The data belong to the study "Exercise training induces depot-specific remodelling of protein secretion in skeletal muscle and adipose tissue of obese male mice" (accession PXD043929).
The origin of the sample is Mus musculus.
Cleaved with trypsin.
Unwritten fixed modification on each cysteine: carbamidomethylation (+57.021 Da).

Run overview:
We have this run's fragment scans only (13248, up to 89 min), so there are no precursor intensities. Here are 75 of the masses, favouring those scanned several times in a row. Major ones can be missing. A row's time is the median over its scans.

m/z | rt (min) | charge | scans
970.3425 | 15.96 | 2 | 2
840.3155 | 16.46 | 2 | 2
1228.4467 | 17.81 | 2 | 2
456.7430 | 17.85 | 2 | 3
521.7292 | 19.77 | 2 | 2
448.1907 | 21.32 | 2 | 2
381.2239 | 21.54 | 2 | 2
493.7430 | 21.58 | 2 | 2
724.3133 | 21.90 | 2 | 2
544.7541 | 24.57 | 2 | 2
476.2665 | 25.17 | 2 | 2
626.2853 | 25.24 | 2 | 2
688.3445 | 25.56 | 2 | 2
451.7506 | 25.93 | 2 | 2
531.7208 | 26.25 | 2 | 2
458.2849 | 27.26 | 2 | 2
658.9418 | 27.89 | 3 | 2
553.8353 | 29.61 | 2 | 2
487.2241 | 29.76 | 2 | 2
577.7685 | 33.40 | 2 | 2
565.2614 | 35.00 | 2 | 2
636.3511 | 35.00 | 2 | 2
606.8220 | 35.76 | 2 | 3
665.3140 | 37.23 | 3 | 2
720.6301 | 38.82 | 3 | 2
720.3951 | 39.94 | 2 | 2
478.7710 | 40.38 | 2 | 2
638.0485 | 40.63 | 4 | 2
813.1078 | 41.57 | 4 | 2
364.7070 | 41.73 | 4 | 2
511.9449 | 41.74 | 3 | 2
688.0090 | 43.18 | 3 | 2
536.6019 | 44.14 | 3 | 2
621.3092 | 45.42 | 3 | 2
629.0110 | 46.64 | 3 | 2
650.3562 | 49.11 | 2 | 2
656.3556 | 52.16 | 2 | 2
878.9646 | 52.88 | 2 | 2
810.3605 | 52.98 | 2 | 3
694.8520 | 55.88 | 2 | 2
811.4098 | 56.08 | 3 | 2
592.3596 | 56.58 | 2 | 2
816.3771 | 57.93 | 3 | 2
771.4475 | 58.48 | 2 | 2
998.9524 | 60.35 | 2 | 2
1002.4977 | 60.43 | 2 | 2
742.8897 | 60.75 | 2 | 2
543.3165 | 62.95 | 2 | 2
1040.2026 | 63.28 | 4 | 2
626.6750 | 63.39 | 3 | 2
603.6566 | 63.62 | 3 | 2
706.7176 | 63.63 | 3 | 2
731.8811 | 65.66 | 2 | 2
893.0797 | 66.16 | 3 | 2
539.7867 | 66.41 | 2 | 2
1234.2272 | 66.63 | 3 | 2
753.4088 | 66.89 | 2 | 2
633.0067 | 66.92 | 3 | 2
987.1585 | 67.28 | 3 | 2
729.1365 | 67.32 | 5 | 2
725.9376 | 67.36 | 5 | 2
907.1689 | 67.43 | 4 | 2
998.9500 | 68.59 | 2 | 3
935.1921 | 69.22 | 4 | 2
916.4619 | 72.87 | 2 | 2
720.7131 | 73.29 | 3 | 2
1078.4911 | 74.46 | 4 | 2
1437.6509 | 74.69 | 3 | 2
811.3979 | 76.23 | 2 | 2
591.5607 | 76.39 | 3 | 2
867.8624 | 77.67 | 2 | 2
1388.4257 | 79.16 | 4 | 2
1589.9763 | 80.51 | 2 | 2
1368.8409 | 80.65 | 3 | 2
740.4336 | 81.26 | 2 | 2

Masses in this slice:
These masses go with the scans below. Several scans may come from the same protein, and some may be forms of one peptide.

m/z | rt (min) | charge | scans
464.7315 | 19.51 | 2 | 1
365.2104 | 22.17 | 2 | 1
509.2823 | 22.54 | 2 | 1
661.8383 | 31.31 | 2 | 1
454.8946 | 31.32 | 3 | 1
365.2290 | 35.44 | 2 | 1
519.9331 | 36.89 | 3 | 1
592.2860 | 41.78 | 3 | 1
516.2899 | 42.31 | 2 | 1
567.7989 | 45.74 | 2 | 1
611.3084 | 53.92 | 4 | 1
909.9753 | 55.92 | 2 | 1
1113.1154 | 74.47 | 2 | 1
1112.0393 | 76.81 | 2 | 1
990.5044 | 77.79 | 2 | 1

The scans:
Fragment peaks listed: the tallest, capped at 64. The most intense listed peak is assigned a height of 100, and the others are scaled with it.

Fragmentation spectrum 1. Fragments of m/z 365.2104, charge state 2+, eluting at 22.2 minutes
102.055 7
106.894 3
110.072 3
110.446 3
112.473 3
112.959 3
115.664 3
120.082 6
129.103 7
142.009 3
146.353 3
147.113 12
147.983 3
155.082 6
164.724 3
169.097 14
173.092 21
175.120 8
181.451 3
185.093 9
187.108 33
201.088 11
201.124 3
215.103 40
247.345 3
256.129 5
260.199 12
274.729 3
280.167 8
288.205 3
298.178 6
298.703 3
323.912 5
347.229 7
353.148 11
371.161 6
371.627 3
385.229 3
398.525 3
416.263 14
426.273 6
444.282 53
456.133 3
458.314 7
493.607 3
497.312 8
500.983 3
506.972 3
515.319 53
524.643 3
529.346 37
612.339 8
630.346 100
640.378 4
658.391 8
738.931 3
Interpretation: VDAPSLK (very strong, 99%)
From: Decorin (Dcn, P28654)
Fragment assignments:
- 630.346: y6
- 515.319: y5
- 444.282: y4
- 215.103: b2
- 187.108: a2
- 169.097: int. AP
- 260.199: y2
- 147.113: y1
- 185.093: int. PS
- 497.312: y5-H2O
- 280.167: int. PSL-H2O
- 612.339: y6-H2O
- 347.229: y3
- 129.103: y1-H2O
- 426.273: y4-H2O
- 298.178: int. PSL
- 256.129: int. APS
- 201.124: int. SL

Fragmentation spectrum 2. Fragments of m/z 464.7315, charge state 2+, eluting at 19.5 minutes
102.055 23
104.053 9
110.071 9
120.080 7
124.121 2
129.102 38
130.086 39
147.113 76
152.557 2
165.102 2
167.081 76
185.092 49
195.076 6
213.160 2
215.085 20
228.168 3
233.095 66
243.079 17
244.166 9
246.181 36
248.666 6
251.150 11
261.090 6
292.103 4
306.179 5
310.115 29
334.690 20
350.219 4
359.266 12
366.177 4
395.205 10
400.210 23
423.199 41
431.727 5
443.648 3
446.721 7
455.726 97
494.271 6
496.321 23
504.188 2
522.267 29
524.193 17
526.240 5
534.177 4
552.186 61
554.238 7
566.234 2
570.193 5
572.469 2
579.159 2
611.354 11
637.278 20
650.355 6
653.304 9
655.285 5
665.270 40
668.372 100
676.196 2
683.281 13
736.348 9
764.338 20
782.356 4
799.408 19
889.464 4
Interpretation: EMGDHLVK (very strong, 99%)
From: 4-hydroxyphenylpyruvate dioxygenase (Hpd, P49429)
Fragment assignments:
- 668.372: y6
- 455.726: parent-H2O²⁺
- 147.113: y1
- 233.095: a2
- 552.186: b5-H2O
- 423.199: int. GDHL
- 665.270: b6-H2O
- 130.086: y1-NH3
- 129.102: y1-H2O
- 246.181: y2
- 310.115: int. GDH
- 496.321: y4
- 400.210: y7²⁺
- 102.055: a1
- 334.690: y6²⁺
- 764.338: b7-H2O
- 799.408: y7
- 243.079: b2-H2O
- 683.281: b6
- 359.266: y3
- 251.150: int. HL
- 611.354: y5
- 110.071: imm H
- 104.053: imm M
- 261.090: b2
- 650.355: y6-H2O
- 248.666: y4²⁺
- 306.179: y5²⁺
- 655.285: a6
- 570.193: b5
- 366.177: int. DHL
- 782.356: b7
- 350.219: int. HLV
- 228.168: y2-H2O
- 213.160: int. LV

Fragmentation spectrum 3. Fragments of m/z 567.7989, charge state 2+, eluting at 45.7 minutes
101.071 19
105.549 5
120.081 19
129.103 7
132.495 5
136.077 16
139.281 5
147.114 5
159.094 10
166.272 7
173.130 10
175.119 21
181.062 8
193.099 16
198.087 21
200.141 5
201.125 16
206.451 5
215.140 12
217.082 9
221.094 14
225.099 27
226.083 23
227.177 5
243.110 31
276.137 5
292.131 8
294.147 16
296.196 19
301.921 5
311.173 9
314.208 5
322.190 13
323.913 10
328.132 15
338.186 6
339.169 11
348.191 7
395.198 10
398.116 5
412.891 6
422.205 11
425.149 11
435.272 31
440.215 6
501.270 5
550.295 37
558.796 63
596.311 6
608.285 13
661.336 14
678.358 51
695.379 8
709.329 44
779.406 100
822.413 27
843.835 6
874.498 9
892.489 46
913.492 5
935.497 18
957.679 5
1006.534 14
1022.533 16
Interpretation: QNLTQDLFR (very strong, 99%)
From: 3-hydroxyisobutyryl-CoA hydrolase, mitochondrial (Hibch, Q8QZS1)
Fragment assignments:
- 779.406: y6
- 558.796: parent-H2O²⁺
- 678.358: y5
- 892.489: y7
- 550.295: y4
- 435.272: y3
- 243.110: b2
- 225.099: b2-H2O
- 226.083: b2-NH3
- 175.119: y1
- 101.071: a1
- 120.081: imm F
- 661.336: y5-NH3
- 1006.534: y8
- 322.190: y2
- 215.140: int. LT
- 339.169: b3-NH3
- 440.215: b4-NH3
- 338.186: b3-H2O

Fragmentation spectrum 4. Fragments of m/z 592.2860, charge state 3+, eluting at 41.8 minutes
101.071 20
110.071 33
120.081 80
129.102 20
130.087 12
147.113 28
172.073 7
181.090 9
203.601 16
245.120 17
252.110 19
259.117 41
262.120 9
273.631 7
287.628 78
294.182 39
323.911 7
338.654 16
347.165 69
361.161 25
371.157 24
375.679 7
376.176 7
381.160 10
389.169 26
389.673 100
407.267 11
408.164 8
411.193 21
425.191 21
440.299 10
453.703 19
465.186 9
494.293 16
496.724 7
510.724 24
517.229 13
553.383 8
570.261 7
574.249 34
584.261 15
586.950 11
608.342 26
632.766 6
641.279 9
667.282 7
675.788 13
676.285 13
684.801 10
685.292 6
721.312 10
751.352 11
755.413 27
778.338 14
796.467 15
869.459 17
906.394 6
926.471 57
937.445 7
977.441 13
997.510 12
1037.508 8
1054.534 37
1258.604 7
Interpretation: HNHQGFGAGNFNSLFK (very strong, 99%)
From: 4-hydroxyphenylpyruvate dioxygenase (Hpd, P49429)
Fragment assignments:
- 389.673: b7²⁺
- 120.081: imm F
- 287.628: b5²⁺
- 926.471: y8
- 259.117: b4²⁺
- 294.182: y2
- 1054.534: y10
- 574.249: b5
- 110.071: imm H
- 147.113: y1
- 755.413: y6
- 389.169: b3
- 608.342: y5
- 361.161: b6²⁺
- 510.724: b10²⁺
- 371.157: b3-H2O
- 425.191: b8²⁺
- 129.102: y1-H2O
- 101.071: imm Q
- 453.703: b9²⁺
- 252.110: b2
- 869.459: y7
- 494.293: y4
- 584.261: b11²⁺
- 778.338: b7
- 676.285: b13-NH3²⁺
- 675.788: b13-H2O²⁺
- 517.229: b4
- 130.087: y1-NH3
- 997.510: y9
- 407.267: y3
- 381.160: b7-NH3²⁺
- 721.312: b6
- 684.801: b13²⁺
- 641.279: b12²⁺
- 262.120: int. NF
- 1037.508: y10-NH3
- 172.073: int. GN
- 906.394: b9
- 632.766: b12-NH3²⁺

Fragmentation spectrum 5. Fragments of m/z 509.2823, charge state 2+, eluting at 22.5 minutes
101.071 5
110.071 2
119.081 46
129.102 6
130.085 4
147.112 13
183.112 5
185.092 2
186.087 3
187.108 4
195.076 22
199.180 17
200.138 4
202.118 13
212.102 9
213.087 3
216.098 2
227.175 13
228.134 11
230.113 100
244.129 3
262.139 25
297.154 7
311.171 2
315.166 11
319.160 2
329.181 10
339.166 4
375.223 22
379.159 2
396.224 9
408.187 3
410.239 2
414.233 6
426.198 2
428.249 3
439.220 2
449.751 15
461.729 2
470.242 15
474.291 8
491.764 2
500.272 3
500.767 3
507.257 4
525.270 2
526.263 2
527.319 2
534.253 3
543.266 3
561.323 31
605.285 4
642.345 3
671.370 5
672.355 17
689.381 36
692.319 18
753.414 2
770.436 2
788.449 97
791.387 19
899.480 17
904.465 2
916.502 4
Interpretation: TQVQSVIDK (very strong, 99%)
From: Apolipoprotein A-I (Apoa1, Q00623)
Fragment assignments:
- 230.113: b2
- 788.449: y7
- 689.381: y6
- 561.323: y5
- 262.139: y2
- 375.223: y3
- 672.355: y6-NH3
- 899.480: y8-NH3
- 449.751: y8-H2O²⁺
- 147.112: y1
- 202.118: a2
- 228.134: int. QV
- 315.166: int. VQS
- 329.181: b3
- 212.102: b2-H2O
- 474.291: y4
- 297.154: int. VQS-H2O
- 414.233: int. VQSV
- 129.102: y1-H2O
- 671.370: y6-H2O
- 101.071: imm Q
- 130.085: y1-NH3
- 916.502: y8
- 200.138: int. QV-CO
- 187.108: int. SV
- 428.249: int. QSVI
- 500.272: parent-H2O²⁺
- 213.087: b2-NH3
- 500.767: parent-NH3²⁺
- 244.129: y2-H2O
- 770.436: y7-H2O
- 216.098: int. QS
- 311.171: b3-H2O
- 526.263: b5-H2O

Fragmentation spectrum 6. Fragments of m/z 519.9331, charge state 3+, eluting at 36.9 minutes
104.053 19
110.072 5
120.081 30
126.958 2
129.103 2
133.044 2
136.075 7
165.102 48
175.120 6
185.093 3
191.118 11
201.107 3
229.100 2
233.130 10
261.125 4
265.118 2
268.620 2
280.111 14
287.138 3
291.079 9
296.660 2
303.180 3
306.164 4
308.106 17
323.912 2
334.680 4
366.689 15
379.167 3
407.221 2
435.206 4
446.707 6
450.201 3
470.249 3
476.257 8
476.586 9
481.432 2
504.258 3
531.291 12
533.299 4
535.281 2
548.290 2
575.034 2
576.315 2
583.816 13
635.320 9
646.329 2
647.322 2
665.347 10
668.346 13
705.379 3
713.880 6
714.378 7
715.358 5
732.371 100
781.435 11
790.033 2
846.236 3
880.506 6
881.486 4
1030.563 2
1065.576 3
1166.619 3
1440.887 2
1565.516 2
Interpretation: MPYTNAVIHEVQR (very strong, 99%)
From: Cytochrome P450 2D26 (Cyp2d26, Q8CIM7) (or a close relative)
Fragment assignments:
- 104.053: imm M
- 583.816: y10²⁺
- 668.346: y5
- 531.291: y4
- 781.435: y6
- 665.347: y11²⁺
- 476.257: y12³⁺
- 714.378: y12²⁺+i
- 136.075: imm Y
- 175.120: y1
- 713.880: y12²⁺
- 880.506: y7
- 110.072: imm H
- 533.299: y9²⁺
- 334.680: y5²⁺
- 1166.619: y10
- 287.138: int. TNA
- 1065.576: y9
- 450.201: int. YTNA
- 201.107: a2
- 303.180: y2
- 229.100: b2

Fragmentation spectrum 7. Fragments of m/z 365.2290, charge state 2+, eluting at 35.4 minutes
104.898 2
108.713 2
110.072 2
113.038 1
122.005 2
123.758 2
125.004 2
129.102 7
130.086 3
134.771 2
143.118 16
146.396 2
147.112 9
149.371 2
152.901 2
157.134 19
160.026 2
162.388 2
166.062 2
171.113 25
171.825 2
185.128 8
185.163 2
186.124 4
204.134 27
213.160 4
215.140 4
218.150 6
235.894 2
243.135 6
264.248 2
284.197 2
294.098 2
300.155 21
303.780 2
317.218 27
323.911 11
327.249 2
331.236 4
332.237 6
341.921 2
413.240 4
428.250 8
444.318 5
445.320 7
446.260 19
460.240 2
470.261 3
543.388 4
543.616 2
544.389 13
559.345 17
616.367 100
Interpretation: LGLELGK (very strong, 98%)
From: Ribose-phosphate pyrophosphokinase 1 (Prps1, Q9D7G0) (or a close relative)
Fragment assignments:
- 616.367: y6
- 317.218: y3
- 204.134: y2
- 171.113: b2
- 300.155: int. GLE
- 446.260: y4
- 559.345: y5
- 143.118: a2
- 147.112: y1
- 428.250: y4-H2O
- 129.102: y1-H2O
- 243.135: int. LE
- 186.124: y2-H2O
- 215.140: int. LE-CO
- 413.240: b4
- 130.086: y1-NH3
- 284.197: b3

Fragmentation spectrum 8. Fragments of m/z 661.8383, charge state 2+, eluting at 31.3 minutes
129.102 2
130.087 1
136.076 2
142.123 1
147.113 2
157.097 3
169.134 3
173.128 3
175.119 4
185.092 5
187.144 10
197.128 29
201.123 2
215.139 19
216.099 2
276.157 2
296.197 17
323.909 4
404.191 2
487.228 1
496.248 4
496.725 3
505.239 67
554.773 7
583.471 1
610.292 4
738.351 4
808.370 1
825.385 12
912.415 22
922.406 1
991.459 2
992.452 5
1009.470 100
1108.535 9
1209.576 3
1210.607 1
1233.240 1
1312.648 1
Interpretation: LTVPSSQNSSFR (very strong, 99%)
From: Basement membrane-specific heparan sulfate proteoglycan core protein (Hspg2, Q05793)
Fragment assignments:
- 1009.470: y9
- 505.239: y9²⁺
- 197.128: b2-H2O
- 912.415: y8
- 215.139: b2
- 296.197: b3-H2O
- 825.385: y7
- 187.144: a2
- 1108.535: y10
- 554.773: y10²⁺
- 185.092: int. PS
- 992.452: y9-NH3
- 496.248: y4
- 175.119: y1
- 610.292: y5
- 738.351: y6
- 157.097: int. PS-CO
- 496.725: y9-NH3²⁺
- 1209.576: y11
- 173.128: int. TV-CO
- 991.459: y9-H2O
- 216.099: int. SQ
- 404.191: y7-H2O²⁺
- 201.123: int. TV

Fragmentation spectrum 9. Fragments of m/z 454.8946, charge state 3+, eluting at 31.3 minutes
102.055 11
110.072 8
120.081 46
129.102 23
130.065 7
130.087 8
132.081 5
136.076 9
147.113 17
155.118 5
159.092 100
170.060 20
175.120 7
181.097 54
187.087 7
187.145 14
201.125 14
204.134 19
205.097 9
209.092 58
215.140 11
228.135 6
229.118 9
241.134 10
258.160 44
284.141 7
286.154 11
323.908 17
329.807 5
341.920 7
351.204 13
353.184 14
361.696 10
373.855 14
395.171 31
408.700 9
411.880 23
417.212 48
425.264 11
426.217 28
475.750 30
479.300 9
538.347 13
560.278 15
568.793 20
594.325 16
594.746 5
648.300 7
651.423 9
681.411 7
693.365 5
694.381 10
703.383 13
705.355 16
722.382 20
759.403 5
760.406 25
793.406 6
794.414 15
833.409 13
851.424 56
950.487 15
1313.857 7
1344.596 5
Interpretation: EPWVEQDKFGK (very strong, 99%)
From: 4-hydroxyphenylpyruvate dioxygenase (Hpd, P49429)
Fragment assignments:
- 159.092: imm W
- 209.092: b2-H2O
- 851.424: y7
- 417.212: y7-H2O²⁺
- 120.081: imm F
- 258.160: int. WV-CO
- 395.171: b3-H2O
- 475.750: y8²⁺
- 426.217: y7²⁺
- 411.880: y10³⁺
- 129.102: y1-H2O
- 568.793: y9²⁺
- 722.382: y6
- 204.134: y2
- 147.113: y1
- 594.325: y5
- 705.355: y6-NH3
- 560.278: y9-NH3²⁺
- 950.487: y8
- 353.184: y6-NH3²⁺
- 201.125: int. VE-CO
- 833.409: y7-H2O
- 351.204: y3
- 102.055: a1
- 286.154: int. WV
- 361.696: y6²⁺
- 229.118: int. VE
- 205.097: int. FG
- 479.300: y4
- 130.087: y1-NH3
- 284.141: int. PW

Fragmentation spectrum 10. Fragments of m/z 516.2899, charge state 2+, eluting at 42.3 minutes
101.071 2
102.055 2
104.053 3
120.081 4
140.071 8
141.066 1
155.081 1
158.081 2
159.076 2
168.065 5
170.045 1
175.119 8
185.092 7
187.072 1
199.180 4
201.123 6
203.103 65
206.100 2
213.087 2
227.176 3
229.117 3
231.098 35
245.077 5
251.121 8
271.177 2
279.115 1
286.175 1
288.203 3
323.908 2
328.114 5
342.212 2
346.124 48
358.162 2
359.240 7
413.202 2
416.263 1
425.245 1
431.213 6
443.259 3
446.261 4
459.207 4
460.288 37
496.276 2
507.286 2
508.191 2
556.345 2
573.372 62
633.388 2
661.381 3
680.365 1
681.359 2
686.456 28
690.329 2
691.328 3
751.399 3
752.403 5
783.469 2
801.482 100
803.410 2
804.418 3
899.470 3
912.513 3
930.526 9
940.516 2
Interpretation: TEDIITAIR (very strong, 99%)
From: 4-hydroxyphenylpyruvate dioxygenase (Hpd, P49429)
Fragment assignments:
- 801.482: y7
- 203.103: a2
- 573.372: y5
- 346.124: b3
- 460.288: y4
- 231.098: b2
- 686.456: y6
- 930.526: y8
- 175.119: y1
- 359.240: y3
- 201.123: int. DI-CO
- 431.213: a4
- 245.077: int. ED
- 328.114: b3-H2O
- 459.207: b4
- 199.180: int. II-CO
- 912.513: y8-H2O
- 229.117: int. DI
- 443.259: y4-NH3
- 288.203: y2
- 227.176: int. II
- 271.177: y2-NH3
- 102.055: imm E
- 213.087: b2-H2O
- 556.345: y5-NH3
- 507.286: parent-H2O²⁺
- 342.212: y3-NH3
- 358.162: int. EDI
- 783.469: y7-H2O
- 286.175: int. ITA

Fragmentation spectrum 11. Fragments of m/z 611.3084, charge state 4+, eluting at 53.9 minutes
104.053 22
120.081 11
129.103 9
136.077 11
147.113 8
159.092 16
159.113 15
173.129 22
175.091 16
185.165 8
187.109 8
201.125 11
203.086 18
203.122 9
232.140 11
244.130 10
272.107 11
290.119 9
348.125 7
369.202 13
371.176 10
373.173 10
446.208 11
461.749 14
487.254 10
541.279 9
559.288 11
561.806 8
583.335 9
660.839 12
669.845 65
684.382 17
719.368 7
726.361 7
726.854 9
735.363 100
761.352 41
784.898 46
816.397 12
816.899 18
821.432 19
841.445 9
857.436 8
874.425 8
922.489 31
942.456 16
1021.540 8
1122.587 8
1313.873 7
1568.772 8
Interpretation: MASVGLSDIVMDTTVTHTTIHGR (very strong, 99%)
From: Basement membrane-specific heparan sulfate proteoglycan core protein (Hspg2, Q05793)
Fragment assignments:
- 735.363: y13²⁺
- 669.845: y12²⁺
- 784.898: y14²⁺
- 761.352: b8
- 922.489: y8
- 104.053: imm M
- 173.129: int. LS-CO
- 821.432: y7
- 203.086: b2
- 684.382: y6
- 175.091: a2
- 942.456: y17²⁺
- 159.113: int. SV-CO
- 461.749: y8²⁺
- 369.202: y3
- 660.839: y12-H2O²⁺
- 559.288: b6
- 272.107: b3-H2O
- 232.140: y2
- 201.125: int. LS
- 446.208: b5
- 373.173: int. GLSD
- 244.130: int. SVG
- 371.176: b4-H2O
- 726.854: y13-NH3²⁺
- 583.335: y5
- 841.445: y15²⁺
- 290.119: b3
- 541.279: b6-H2O
- 187.109: int. SV
- 561.806: y10²⁺
- 1122.587: y10
- 1568.772: y14
- 1021.540: y9
- 874.425: b9
- 348.125: int. MDT
- 726.361: y13-H2O²⁺

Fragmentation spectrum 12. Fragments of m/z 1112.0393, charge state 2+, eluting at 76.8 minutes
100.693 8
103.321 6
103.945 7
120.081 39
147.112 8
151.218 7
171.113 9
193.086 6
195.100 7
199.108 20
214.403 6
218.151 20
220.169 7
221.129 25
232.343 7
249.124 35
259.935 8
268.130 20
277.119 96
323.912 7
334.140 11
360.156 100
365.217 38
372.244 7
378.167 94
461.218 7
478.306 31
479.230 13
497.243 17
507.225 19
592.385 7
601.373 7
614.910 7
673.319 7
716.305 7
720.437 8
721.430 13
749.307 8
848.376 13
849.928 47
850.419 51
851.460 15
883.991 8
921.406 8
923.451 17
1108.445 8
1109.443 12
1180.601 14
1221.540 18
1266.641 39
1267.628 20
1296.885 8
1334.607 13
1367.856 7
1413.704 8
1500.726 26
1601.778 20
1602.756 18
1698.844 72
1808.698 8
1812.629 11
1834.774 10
Interpretation: FETFPTSFSNDVMEIIFAK (very strong, 99%)
From: UDP-glucuronosyltransferase (Ugt2b36, Q3UEP4)
Fragment assignments:
- 360.156: b3-H2O
- 277.119: b2
- 378.167: b3
- 1698.844: y15
- 849.928: y15²⁺
- 1266.641: y11
- 120.081: imm F
- 365.217: y3
- 249.124: a2
- 478.306: y4
- 1500.726: y13
- 218.151: y2
- 199.108: int. PT
- 1601.778: y14
- 507.225: b4-H2O
- 923.451: y16²⁺
- 851.460: y7
- 171.113: int. PT-CO
- 147.112: y1
- 1413.704: y12
- 720.437: y6

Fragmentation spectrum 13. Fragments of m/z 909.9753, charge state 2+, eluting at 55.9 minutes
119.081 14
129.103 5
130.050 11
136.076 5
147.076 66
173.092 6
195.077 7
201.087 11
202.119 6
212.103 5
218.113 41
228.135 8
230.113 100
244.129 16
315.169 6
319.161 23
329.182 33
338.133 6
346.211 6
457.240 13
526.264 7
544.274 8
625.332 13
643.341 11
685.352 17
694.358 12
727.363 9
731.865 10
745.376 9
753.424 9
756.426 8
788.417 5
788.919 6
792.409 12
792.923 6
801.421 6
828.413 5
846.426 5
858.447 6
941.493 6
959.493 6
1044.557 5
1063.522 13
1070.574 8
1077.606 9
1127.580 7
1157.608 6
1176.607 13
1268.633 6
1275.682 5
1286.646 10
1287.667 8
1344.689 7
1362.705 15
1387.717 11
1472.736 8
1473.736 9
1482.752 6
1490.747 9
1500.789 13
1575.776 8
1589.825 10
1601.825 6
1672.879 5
Against scan 5, this peptide measures about 801.39 Da heavier. The peaks in common include that scan's b2 and b3. Shifted by that mass: that scan's y2 to 1063.522 (y10 here), y3 to 1176.607 (y11 here), y4 to 1275.682 (y12 here), y5 to 1362.705 (y13 here), y6 to 1490.747 (y14 here).
Interpretation: TQVQSVIDKASETLTAQ (very strong, 99%)
From: Apolipoprotein A-I (Apoa1, Q00623)
Fragment assignments:
- 230.113: b2
- 147.076: y1
- 218.113: y2
- 329.182: b3
- 319.161: y3
- 685.352: b13-H2O²⁺
- 244.129: int. DK
- 1362.705: y13
- 1063.522: y10
- 1500.789: b14
- 1176.607: y11
- 457.240: b4
- 625.332: b6-H2O
- 792.409: b15-H2O²⁺
- 694.358: b13²⁺
- 643.341: b6
- 201.087: y2-NH3
- 1387.717: b13
- 130.050: y1-NH3
- 1589.825: y15
- 1286.646: b12
- 1473.736: y14-NH3
- 1490.747: y14
- 1070.574: b10
- 228.135: int. QV
- 756.426: b7
- 1472.736: y14-H2O
- 544.274: b5
- 526.264: b5-H2O
- 1344.689: y13-H2O
- 1157.608: b11
- 202.119: a2
- 801.421: b15²⁺
- 1601.825: b15
- 173.092: int. TA
- 1268.633: b12-H2O
- 1275.682: y12
- 1672.879: b16
- 212.103: b2-H2O
- 828.413: b16-NH3²⁺

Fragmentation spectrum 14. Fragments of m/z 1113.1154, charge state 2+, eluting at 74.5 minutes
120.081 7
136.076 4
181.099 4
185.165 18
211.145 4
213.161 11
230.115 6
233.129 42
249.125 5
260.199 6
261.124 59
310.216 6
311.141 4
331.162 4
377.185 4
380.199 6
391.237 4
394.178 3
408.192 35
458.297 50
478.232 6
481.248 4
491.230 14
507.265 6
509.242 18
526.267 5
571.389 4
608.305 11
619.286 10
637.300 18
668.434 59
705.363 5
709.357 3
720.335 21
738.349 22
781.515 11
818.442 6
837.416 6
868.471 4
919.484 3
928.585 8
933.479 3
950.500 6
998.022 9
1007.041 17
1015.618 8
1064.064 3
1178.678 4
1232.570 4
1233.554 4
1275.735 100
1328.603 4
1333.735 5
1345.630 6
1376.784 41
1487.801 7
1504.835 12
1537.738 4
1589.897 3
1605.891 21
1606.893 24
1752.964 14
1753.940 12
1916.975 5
Interpretation: VIPYFTQTPYSFLPLPTIK (very strong, 99%)
From: Basement membrane-specific heparan sulfate proteoglycan core protein (Hspg2, Q05793)
Fragment assignments:
- 1275.735: y11
- 668.434: y6
- 261.124: int. PY
- 458.297: y4
- 233.129: int. PY-CO
- 1376.784: y12
- 408.192: int. PYF
- 1606.893: y14+i
- 738.349: int. PYFTQT
- 1605.891: y14
- 185.165: a2
- 637.300: int. PYFTQ
- 509.242: int. PYFT
- 1007.041: y17²⁺
- 1752.964: y15
- 1504.835: y13
- 781.515: y7
- 608.305: int. PYSFL
- 213.161: b2
- 998.022: y17-H2O²⁺
- 928.585: y8
- 1015.618: y9
- 1487.801: y13-NH3
- 120.081: imm F
- 950.500: b8
- 478.232: int. FTQT
- 310.216: b3
- 260.199: y2
- 230.115: int. TQ
- 705.363: int. PYSFLP
- 249.125: int. FT
- 377.185: int. FTQ
- 331.162: int. TQT
- 211.145: int. IP
- 136.076: imm Y
- 311.141: int. YF
- 1178.678: y10
- 571.389: y5
- 868.471: y15-NH3²⁺
- 933.479: b8-NH3

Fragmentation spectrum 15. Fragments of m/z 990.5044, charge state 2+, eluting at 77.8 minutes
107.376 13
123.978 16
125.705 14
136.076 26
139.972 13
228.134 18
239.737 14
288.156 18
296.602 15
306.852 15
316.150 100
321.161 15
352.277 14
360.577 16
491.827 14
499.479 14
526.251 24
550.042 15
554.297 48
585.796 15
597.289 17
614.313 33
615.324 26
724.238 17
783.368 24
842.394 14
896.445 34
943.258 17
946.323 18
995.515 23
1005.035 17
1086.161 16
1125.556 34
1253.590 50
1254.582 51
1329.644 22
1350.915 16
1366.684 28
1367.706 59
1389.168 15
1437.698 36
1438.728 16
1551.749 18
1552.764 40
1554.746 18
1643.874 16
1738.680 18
Interpretation: SDLLNALEEVIDNPFYK (very strong, 99%)
From: UDP-glucuronosyltransferase (Ugt2b36, Q3UEP4)
Fragment assignments:
- 316.150: b3
- 1253.590: y10
- 554.297: y4
- 1437.698: y12
- 896.445: y7
- 614.313: b6
- 1366.684: y11
- 136.076: imm Y
- 526.251: b5-NH3
- 783.368: y6
- 995.515: y8
- 1551.749: y13
- 228.134: int. LN
- 288.156: a3
- 597.289: b6-NH3

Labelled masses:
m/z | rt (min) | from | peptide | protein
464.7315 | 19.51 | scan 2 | EMGDHLVK | Hpd
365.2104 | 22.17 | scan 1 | VDAPSLK | Dcn
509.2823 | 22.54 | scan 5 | TQVQSVIDK | Apoa1
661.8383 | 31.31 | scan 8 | LTVPSSQNSSFR | Hspg2
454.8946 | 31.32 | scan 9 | EPWVEQDKFGK | Hpd
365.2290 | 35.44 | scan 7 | LGLELGK | Prps1 (or a close relative)
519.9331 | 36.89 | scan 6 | MPYTNAVIHEVQR | Cyp2d26 (or a close relative)
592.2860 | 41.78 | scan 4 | HNHQGFGAGNFNSLFK | Hpd
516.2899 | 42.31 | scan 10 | TEDIITAIR | Hpd
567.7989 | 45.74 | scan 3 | QNLTQDLFR | Hibch
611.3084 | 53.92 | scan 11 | MASVGLSDIVMDTTVTHTTIHGR | Hspg2
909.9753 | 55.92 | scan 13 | TQVQSVIDKASETLTAQ | Apoa1
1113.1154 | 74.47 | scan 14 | VIPYFTQTPYSFLPLPTIK | Hspg2
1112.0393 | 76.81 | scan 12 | FETFPTSFSNDVMEIIFAK | Ugt2b36
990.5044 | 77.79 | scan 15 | SDLLNALEEVIDNPFYK | Ugt2b36

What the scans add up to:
- Scans 2, 4, 9 and 10: 4 peptides of 4-hydroxyphenylpyruvate dioxygenase (Hpd, P49429). These scans cover residues 81-88, 120-130, 271-279 and 354-369 of its 393 residues.
- Scans 5 and 13: 2 peptides of Apolipoprotein A-I (Apoa1, Q00623). These scans cover residues 248-264 of its 264 residues.
- Scans 8, 11 and 14: 3 peptides of Basement membrane-specific heparan sulfate proteoglycan core protein (Hspg2, Q05793). These scans cover residues 702-724, 2329-2340 and 2983-3001 of its 3707 residues.
- Scans 12 and 15: 2 peptides of UDP-glucuronosyltransferase (Ugt2b36, Q3UEP4). These scans cover residues 74-92 and 424-440 of its 530 residues.